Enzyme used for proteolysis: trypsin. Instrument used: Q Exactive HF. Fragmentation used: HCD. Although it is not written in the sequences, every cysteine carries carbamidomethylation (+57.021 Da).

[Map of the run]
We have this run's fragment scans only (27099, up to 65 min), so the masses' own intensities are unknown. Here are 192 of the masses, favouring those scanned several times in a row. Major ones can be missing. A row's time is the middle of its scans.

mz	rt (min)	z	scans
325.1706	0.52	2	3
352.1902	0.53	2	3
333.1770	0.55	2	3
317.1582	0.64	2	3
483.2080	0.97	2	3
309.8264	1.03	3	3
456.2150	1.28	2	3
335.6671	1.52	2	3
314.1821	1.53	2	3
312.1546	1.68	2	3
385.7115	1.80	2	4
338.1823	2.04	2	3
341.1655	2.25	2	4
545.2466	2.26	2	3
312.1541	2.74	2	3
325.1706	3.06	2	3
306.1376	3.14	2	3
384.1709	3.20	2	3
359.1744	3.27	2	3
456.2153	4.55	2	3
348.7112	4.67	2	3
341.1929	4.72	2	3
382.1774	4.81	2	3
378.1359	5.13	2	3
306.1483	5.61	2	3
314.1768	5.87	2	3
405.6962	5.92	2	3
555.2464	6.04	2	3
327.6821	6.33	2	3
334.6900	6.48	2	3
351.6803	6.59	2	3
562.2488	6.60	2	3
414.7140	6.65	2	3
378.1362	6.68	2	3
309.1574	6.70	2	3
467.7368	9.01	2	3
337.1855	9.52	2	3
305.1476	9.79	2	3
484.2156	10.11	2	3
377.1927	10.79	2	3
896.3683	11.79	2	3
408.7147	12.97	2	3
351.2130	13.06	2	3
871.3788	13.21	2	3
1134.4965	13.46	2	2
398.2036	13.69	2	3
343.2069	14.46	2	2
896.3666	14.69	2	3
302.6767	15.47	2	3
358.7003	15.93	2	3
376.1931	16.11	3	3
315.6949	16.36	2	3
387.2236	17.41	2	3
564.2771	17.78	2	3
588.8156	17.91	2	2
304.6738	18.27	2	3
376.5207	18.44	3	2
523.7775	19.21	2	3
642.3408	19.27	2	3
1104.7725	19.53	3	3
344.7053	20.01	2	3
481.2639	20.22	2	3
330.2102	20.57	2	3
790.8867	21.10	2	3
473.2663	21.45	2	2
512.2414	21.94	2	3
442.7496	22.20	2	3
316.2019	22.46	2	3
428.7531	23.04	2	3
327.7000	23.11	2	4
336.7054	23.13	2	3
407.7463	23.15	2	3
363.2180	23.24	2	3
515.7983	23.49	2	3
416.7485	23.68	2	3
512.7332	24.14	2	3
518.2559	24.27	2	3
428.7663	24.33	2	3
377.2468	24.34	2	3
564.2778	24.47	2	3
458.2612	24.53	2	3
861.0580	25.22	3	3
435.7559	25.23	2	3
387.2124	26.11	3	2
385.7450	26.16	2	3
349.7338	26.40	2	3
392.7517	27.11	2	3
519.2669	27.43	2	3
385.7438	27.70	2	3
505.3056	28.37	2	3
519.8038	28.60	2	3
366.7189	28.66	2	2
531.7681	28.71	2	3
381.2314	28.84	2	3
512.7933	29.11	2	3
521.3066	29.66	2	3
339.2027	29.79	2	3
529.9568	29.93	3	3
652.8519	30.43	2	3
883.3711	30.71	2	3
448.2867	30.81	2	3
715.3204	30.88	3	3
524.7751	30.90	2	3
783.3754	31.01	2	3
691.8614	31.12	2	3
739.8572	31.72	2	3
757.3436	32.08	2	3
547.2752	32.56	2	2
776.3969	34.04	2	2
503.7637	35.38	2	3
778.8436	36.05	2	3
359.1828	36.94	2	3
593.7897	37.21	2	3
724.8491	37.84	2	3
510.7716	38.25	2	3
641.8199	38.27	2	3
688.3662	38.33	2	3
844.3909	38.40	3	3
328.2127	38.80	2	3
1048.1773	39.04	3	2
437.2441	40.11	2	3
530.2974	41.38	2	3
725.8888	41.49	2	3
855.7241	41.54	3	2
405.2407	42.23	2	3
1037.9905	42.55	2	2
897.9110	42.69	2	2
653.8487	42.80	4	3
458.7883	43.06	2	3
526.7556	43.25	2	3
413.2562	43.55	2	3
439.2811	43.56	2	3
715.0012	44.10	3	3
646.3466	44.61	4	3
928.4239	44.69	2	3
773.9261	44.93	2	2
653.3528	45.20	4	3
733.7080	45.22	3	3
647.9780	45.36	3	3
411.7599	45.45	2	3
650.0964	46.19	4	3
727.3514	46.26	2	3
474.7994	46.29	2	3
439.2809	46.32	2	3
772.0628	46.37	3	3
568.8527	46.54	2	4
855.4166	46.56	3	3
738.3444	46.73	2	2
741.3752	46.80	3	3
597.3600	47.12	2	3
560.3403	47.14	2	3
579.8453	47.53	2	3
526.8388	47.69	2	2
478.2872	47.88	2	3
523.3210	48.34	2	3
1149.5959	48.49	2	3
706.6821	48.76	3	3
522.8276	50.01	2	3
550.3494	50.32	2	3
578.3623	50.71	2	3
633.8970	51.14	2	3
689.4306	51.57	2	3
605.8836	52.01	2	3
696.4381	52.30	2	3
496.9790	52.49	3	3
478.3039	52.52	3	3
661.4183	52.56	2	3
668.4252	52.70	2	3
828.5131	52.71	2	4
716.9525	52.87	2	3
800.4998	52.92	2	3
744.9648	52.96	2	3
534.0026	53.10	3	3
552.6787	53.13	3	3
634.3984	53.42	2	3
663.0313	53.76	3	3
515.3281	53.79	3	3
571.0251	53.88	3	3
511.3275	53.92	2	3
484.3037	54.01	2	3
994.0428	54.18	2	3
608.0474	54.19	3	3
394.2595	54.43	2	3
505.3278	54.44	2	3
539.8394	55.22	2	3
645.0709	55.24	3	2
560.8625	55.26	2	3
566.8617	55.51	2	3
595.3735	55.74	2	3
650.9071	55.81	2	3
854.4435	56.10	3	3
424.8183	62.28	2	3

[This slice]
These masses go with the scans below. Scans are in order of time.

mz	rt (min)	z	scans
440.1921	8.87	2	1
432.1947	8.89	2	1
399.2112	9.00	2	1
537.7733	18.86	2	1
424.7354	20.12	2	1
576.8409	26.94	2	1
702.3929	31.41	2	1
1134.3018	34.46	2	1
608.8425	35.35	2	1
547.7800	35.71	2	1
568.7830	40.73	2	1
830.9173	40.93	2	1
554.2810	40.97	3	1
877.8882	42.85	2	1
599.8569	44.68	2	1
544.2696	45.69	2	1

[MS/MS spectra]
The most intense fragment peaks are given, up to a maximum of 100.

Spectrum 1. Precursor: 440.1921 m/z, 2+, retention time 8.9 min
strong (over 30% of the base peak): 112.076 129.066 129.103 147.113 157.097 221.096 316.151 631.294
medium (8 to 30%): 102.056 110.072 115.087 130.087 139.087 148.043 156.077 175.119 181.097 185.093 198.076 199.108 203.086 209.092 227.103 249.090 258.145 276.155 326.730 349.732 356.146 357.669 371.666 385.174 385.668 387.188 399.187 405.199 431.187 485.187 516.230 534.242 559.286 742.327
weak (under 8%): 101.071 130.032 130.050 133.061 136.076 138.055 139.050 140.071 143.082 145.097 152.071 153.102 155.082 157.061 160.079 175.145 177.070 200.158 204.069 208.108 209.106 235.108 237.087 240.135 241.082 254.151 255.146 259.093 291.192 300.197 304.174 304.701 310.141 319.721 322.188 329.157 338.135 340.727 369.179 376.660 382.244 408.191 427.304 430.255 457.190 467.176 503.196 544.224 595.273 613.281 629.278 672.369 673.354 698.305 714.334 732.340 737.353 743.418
Top candidate: M[Oxidation]TPEEEK
How sure: 99%
Labelled peaks:
631.294	y5
221.096	a2
316.151	y5++
129.103	y1-H2O
147.113	y1
276.155	y2
249.090	b2
258.145	y2-H2O
387.188	y3-H2O
534.242	y4
356.146	int(PEE)
357.669	y6-H2O++
130.087	y1-NH3
485.187	int(PEEE)
405.199	y3
431.187	parent-H2O++
516.230	y4-H2O
185.093	b2-CH4SO
102.056	imm(E)
338.135	int(PEE-H2O)
732.340	y6
613.281	y5-H2O
408.191	parent-CH4SO++
714.334	y6-H2O

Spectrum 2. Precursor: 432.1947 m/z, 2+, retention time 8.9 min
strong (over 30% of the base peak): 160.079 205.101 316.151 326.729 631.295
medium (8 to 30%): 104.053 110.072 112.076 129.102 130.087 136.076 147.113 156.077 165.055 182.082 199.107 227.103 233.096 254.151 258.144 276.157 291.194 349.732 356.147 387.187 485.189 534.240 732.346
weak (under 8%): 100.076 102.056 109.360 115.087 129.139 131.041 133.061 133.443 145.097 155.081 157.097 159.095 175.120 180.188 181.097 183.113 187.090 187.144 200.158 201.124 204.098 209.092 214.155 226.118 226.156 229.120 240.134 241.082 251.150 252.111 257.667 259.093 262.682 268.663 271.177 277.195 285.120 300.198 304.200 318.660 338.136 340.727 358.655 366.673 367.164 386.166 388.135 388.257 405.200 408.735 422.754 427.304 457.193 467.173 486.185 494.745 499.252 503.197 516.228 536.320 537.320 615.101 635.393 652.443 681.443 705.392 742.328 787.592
Compared with scan 1, this peptide measures about 15.99 Da lighter. Recurring here: scan 1's y1, y2, y3, y4, y5, y5++ and y6. Shifted by that mass: that scan's b2 to 233.096.
Top candidate: MTPEEEK
How sure: 99%
Labelled peaks:
631.295	y5
205.101	a2
316.151	y5++
104.053	imm(M)
356.147	int(PEE)
233.096	b2
129.102	y1-H2O
147.113	y1
387.187	y3-H2O
485.189	int(PEEE)
276.157	y2
258.144	y2-H2O
130.087	y1-NH3
732.346	y6
534.240	y4
405.200	y3
457.193	int(TPEE)
102.056	imm(E)
516.228	y4-H2O
366.673	y6++
388.135	int(EEE)
338.136	int(PEE-H2O)

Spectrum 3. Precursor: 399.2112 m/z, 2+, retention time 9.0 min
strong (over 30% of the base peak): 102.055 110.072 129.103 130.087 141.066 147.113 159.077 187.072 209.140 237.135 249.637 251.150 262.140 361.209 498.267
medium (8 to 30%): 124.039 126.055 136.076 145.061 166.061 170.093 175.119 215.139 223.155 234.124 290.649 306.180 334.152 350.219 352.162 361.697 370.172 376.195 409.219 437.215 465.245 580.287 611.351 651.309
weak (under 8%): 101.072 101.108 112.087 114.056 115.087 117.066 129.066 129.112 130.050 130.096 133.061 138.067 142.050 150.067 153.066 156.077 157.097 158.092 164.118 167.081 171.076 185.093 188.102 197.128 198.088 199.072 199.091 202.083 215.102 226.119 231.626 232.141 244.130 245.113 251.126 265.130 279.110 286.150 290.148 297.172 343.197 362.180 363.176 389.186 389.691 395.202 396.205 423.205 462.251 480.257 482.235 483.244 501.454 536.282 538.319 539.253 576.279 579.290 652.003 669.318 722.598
Top candidate: GEIHVDK
How sure: 98%
Labelled peaks:
110.072	imm(H)
159.077	a2
237.135	int(HV)
498.267	y4
251.150	int(IH)
130.087	y1-NH3
147.113	y1
187.072	b2
129.103	y1-H2O
361.209	y3
209.140	int(HV-CO)
262.140	y2
249.637	y4++
102.055	imm(E)
611.351	y5
352.162	int(HVD)
306.180	y5++
350.219	int(IHV)
437.215	b4
361.697	y6-H2O++
409.219	a4
465.245	int(IHVD)
223.155	int(IH-CO)
651.309	b6
480.257	y4-H2O
536.282	b5
245.113	y2-NH3
244.130	y2-H2O
215.102	int(VD)
343.197	y3-H2O
101.108	imm(K)
297.172	y5-H2O++

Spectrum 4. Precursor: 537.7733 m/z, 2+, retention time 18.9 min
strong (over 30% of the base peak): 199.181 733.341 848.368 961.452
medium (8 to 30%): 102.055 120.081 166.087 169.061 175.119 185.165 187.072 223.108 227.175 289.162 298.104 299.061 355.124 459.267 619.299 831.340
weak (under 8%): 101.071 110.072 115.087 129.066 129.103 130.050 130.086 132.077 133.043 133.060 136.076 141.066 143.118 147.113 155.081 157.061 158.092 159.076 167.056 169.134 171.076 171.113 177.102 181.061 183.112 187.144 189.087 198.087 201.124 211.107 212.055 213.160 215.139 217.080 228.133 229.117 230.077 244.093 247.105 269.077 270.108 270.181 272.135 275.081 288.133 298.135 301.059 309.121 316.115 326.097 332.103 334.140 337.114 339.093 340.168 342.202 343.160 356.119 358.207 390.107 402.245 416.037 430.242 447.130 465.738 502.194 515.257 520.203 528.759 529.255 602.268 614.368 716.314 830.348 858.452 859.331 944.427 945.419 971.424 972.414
Top candidate: unknown

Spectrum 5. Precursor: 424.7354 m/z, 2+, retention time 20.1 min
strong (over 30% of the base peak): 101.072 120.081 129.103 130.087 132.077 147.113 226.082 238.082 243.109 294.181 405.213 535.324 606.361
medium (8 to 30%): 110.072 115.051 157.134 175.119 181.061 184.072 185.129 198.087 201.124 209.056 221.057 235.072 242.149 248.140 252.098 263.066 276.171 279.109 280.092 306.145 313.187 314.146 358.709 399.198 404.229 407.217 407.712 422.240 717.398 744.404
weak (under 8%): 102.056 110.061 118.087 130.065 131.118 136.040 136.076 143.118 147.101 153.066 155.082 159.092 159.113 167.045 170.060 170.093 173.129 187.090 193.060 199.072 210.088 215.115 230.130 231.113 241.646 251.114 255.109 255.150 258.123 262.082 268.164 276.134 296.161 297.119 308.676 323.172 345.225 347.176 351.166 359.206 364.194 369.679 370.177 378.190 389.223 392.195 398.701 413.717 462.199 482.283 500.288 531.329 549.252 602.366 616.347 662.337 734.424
Top candidate: NQALQFK
How sure: 99%
Labelled peaks:
294.181	y2
535.324	y4
147.113	y1
129.103	y1-H2O
606.361	y5
405.213	y3-NH3
226.082	b2-NH3
243.109	b2
101.072	imm(Q)
120.081	imm(F)
130.087	y1-NH3
313.187	int(QAL)
404.229	y3-H2O
422.240	y3
314.146	b3
717.398	y6-NH3
276.171	y2-H2O
297.119	b3-NH3
215.115	a2
734.424	y6
268.164	y4++

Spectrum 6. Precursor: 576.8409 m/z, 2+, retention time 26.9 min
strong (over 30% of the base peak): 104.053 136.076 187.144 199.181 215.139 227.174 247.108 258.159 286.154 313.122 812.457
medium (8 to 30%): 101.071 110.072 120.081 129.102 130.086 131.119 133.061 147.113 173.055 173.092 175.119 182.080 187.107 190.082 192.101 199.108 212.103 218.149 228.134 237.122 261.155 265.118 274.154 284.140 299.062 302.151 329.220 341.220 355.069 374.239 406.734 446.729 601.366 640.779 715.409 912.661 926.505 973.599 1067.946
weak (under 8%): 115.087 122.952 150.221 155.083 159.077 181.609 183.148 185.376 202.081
Top candidate: LLNPNAGVLNK
How sure: 99%
Labelled peaks:
199.181	a2
812.457	y8
227.174	b2
129.102	y1-H2O
406.734	y8++
926.505	y9
228.134	int(AGV)
601.366	y6
147.113	y1
261.155	y2
130.086	y1-NH3
374.239	y3
715.409	y7
341.220	b3

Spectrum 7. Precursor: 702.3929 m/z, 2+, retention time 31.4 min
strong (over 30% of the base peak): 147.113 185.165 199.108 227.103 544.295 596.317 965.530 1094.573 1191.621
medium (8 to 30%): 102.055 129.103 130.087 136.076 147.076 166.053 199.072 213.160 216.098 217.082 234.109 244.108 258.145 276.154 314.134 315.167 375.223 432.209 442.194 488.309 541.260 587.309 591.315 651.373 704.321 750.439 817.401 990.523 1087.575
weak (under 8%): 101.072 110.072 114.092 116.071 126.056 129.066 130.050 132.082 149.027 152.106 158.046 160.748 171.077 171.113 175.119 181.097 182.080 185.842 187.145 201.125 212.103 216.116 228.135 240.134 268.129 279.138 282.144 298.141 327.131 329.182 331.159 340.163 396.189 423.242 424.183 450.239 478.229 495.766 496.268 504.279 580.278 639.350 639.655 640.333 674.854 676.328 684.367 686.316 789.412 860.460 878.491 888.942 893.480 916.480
Top candidate: IVPESQVYIVEK
How sure: 99%
Labelled peaks:
596.317	y10++
185.165	a2
199.108	int(PE-CO)
227.103	int(PE)
965.530	y8
1191.621	y10
147.113	y1
1094.573	y9
541.260	int(PESQV)
213.160	b2
258.145	y2-H2O
129.103	y1-H2O
704.321	int(PESQVY)
651.373	y5
276.154	y2
442.194	int(PESQ)
314.134	int(PES)
375.223	y3
199.072	int(ES-H2O)
587.309	y10-H2O++
130.087	y1-NH3
750.439	y6
488.309	y4
217.082	int(ES)
216.098	int(SQ)
102.055	imm(E)
136.076	imm(Y)
315.167	int(SQV)
878.491	y7
101.072	imm(Q)
478.229	int(SQVY)
916.480	b8
228.135	int(QV)
504.279	int(QVYI)

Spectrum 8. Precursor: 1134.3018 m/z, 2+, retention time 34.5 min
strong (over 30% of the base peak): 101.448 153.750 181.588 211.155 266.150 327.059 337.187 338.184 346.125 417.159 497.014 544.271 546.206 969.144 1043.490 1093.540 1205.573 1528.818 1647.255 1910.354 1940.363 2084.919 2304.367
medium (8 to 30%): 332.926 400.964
Top candidate: no peptide assigned

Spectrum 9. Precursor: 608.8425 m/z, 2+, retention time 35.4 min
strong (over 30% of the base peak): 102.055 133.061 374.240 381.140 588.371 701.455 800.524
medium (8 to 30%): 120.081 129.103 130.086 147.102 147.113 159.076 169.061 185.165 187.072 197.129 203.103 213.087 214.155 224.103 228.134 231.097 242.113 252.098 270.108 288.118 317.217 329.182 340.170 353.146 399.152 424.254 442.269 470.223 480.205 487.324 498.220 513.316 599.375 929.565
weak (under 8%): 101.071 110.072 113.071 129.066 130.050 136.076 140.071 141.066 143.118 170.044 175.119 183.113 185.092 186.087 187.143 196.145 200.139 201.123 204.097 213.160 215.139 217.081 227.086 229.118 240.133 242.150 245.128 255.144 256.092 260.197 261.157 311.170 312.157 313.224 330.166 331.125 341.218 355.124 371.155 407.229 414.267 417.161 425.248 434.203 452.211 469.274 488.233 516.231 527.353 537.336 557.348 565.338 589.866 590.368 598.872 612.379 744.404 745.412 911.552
Top candidate: EGTEVITIGGIK
How sure: 99%
Labelled peaks:
701.455	y7
588.371	y6
800.524	y8
374.240	y4
102.055	a1
399.152	b4-H2O
270.108	b3-H2O
169.061	b2-H2O
187.072	b2
231.097	int(TE)
487.324	y5
147.113	y1
129.103	y1-H2O
929.565	y9
228.134	int(IGG)
203.103	int(TE-CO)
288.118	b3
213.087	int(TE-H2O)
498.220	b5-H2O
130.086	y1-NH3
317.217	y3
159.076	a2
197.129	int(IT-H2O)
329.182	int(TIGG)
185.165	int(VI-CO)
417.161	b4
215.139	int(IT)
260.197	y2
201.123	int(EV-CO)
229.118	int(EV)
187.143	int(IT-CO)
341.218	int(IGGI)
911.552	y9-H2O
330.166	int(TEV)
312.157	int(TEV-H2O)
213.160	int(VI)
516.231	b5
488.233	a5

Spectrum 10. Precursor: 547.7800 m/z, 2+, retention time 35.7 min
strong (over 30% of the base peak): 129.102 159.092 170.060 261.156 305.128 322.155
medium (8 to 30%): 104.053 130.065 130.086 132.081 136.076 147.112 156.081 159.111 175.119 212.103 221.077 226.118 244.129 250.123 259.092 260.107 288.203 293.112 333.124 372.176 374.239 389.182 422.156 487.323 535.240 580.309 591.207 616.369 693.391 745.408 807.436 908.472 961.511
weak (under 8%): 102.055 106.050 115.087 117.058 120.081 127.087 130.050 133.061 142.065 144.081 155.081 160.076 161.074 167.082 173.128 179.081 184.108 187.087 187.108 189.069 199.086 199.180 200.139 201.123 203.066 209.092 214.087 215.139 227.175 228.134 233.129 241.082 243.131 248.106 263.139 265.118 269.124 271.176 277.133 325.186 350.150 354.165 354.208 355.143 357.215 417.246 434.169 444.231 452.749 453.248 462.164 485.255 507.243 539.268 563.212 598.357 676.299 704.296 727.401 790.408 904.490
Top candidate: WYEELINK
How sure: 99%
Labelled peaks:
159.092	imm(W)
261.156	y2
322.155	a2
129.102	y1-H2O
745.408	y6
908.472	y7
136.076	imm(Y)
374.239	y3
372.176	int(EEL)
422.156	int(YEE)
147.112	y1
487.323	y4
616.369	y5
244.129	y2-NH3
535.240	int(YEEL)
130.086	y1-NH3
727.401	y6-H2O
539.268	parent-NH3++
354.165	int(EEL-H2O)
102.055	imm(E)
357.215	y3-NH3
350.150	b2
598.357	y5-H2O

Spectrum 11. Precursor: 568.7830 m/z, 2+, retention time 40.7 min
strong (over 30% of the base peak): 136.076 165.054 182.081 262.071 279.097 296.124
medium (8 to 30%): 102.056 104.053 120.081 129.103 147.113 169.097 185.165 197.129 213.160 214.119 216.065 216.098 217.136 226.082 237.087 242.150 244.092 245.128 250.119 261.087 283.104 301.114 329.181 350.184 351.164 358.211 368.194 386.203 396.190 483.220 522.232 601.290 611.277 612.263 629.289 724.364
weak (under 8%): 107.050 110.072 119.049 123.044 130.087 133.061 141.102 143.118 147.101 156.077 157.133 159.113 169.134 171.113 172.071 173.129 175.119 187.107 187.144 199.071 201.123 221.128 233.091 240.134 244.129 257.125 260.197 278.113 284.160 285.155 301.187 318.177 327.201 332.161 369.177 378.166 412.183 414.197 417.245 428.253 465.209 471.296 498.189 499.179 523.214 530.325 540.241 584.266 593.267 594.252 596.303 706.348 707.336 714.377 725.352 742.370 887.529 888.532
Top candidate: ENGISGALVNY
How sure: 99%
Labelled peaks:
136.076	imm(Y)
182.081	y1
279.097	y2-NH3
296.124	y2
214.119	int(VN)
301.114	b3
226.082	b2-H2O
611.277	b7-H2O
283.104	b3-H2O
216.098	a2
629.289	b7
329.181	int(ISGA)
612.263	b7-NH3
483.220	b5-H2O
396.190	b4-H2O
102.056	a1
724.364	b8-H2O
242.150	int(GAL)
386.203	a4
244.092	b2
213.160	int(LV)
185.165	int(LV-CO)
601.290	a7
540.241	b6-H2O
725.352	b8-NH3
742.370	b8
172.071	int(NG)
201.123	int(IS)
285.155	int(NGI)
143.118	int(GI-CO)
278.113	y2-H2O
327.201	int(LVN)
706.348	y7-NH3
414.197	b4
714.377	a8
171.113	int(GI)
378.166	y3-NH3
173.129	int(IS-CO)

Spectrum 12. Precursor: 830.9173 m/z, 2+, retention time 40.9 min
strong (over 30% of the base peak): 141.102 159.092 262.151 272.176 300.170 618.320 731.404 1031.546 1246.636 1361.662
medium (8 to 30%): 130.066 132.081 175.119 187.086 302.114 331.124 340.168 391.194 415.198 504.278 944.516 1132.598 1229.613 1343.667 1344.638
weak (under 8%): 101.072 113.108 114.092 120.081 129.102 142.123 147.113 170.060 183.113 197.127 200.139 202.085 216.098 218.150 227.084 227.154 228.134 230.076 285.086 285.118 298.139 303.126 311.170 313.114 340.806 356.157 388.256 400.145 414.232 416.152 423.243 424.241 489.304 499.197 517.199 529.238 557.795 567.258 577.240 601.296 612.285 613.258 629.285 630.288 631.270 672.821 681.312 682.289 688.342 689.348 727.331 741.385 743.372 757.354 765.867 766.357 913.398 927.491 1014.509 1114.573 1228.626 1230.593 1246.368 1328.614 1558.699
Top candidate: LWDNTSNVINIESR
How sure: 99%
Labelled peaks:
1361.662	y12
731.404	y6
1031.546	y9
272.176	a2
618.320	y5
159.092	imm(W)
300.170	b2
262.151	y2
1246.636	y11
944.516	y8
1132.598	y10
1344.638	y12-NH3
391.194	y3
175.119	y1
302.114	int(WD)
415.198	b3
504.278	y4
1229.613	y11-NH3
1343.667	y12-H2O
331.124	int(DNT)
200.139	int(IN-CO)
228.134	int(IN)
313.114	int(DNT-H2O)
601.296	y5-NH3
216.098	int(NT)
1228.626	y11-H2O
613.258	b5-NH3
913.398	b8-NH3
230.076	int(DN)
630.288	b5
529.238	b4
557.795	y10-H2O++
765.867	y13-NH3++
672.821	y12-NH3++
927.491	y8-NH3
414.232	int(SNVI)

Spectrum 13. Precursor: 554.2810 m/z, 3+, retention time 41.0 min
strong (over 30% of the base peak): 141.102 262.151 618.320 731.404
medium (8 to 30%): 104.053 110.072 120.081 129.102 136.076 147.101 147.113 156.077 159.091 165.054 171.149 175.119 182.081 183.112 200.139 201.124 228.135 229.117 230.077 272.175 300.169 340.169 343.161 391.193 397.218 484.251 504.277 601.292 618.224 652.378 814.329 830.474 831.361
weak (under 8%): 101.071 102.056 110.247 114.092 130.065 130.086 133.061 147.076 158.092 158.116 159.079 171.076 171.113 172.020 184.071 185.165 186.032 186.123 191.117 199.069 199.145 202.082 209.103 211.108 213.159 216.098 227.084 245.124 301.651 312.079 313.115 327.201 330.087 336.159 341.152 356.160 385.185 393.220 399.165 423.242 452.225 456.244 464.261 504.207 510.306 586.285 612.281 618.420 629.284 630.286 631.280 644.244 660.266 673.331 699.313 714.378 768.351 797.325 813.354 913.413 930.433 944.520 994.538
The same neutral mass as scan 12, at another charge and at about the same time. The peaks in common include scan 12's b5, y1, y2, y3, y4, y5, y6 and y8.
Top candidate: LWDNTSNVINIESR
How sure: 99%
Labelled peaks:
618.320	y5
731.404	y6
262.151	y2
391.193	y3
175.119	y1
159.091	imm(W)
504.277	y4
601.292	y5-NH3
814.329	b7-NH3
272.175	a2
300.169	b2
830.474	y7
831.361	b7
158.092	y1-NH3
630.286	b5
930.433	b8
944.520	y8
913.413	b8-NH3
813.354	b7-H2O
699.313	b6-H2O
612.281	b5-H2O
245.124	y2-NH3
714.378	y6-NH3
327.201	int(NVI)
102.056	imm(E)

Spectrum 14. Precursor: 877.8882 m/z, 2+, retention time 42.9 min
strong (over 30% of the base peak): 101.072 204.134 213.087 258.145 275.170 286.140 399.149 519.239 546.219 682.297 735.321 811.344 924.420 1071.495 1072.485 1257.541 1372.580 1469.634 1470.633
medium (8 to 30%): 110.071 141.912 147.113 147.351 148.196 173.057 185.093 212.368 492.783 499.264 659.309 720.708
Top candidate: DGLPDGEFIEYDEAGK
How sure: 99%
Labelled peaks:
735.321	y13++
213.087	int(PD)
811.344	y7
399.149	int(PDGE)
1372.580	y12
682.297	y6
1071.495	y9
1469.634	y13
519.239	y5
546.219	int(PDGEF)
204.134	y2
275.170	y3
924.420	y8
286.140	b3
1257.541	y11
258.145	a3
185.093	int(PD-CO)
147.113	y1
173.057	b2

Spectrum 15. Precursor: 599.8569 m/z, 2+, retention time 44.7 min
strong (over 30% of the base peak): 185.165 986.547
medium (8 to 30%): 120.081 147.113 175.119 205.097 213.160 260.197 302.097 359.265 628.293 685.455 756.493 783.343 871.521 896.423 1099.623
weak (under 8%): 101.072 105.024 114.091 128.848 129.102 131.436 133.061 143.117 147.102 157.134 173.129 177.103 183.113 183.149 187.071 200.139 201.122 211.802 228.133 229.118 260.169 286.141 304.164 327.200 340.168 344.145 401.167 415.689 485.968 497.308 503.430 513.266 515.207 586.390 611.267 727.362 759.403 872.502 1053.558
Top candidate: VLDDAVNLVLK
How sure: 99%
Labelled peaks:
185.165	a2
986.547	y9
213.160	b2
1099.623	y10
871.521	y8
302.097	int(DDA)
756.493	y7
260.197	y2
685.455	y6
359.265	y3
147.113	y1
228.133	int(NL)
327.200	int(VNL)
401.167	int(DDAV)
586.390	y5
727.362	b7
129.102	y1-H2O
201.122	int(LD-CO)
229.118	int(LD)
344.145	int(LDD)
200.139	int(NL-CO)
187.071	int(DA)
286.141	int(DAV)

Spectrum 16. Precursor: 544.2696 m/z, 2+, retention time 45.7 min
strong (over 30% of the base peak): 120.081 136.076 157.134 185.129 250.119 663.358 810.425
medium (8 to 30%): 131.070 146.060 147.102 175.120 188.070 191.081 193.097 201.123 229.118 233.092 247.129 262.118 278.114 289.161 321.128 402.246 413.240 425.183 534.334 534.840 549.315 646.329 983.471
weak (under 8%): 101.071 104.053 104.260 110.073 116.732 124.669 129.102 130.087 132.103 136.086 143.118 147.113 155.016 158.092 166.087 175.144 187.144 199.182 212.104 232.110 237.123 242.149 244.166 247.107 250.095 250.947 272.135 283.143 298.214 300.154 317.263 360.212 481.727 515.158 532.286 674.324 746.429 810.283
Top candidate: NYFNFLNR
How sure: 99%
Labelled peaks:
250.119	a2
136.076	imm(Y)
810.425	y6
120.081	imm(F)
663.358	y5
549.315	y4
175.120	y1
262.118	int(FN)
278.114	b2
289.161	y2
646.329	y5-NH3
402.246	y3
425.183	b3
158.092	y1-NH3
272.135	y2-NH3
532.286	y4-NH3

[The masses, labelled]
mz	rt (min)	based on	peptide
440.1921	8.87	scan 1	M[Oxidation]TPEEEK
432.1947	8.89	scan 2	MTPEEEK
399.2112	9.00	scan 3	GEIHVDK
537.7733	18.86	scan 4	not assigned
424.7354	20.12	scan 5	NQALQFK
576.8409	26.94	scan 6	LLNPNAGVLNK
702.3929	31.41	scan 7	IVPESQVYIVEK
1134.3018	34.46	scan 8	not assigned
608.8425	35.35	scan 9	EGTEVITIGGIK
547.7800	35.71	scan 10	WYEELINK
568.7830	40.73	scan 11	ENGISGALVNY
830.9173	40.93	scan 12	LWDNTSNVINIESR
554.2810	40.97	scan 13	LWDNTSNVINIESR
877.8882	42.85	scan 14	DGLPDGEFIEYDEAGK
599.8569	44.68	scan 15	VLDDAVNLVLK
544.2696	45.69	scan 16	NYFNFLNR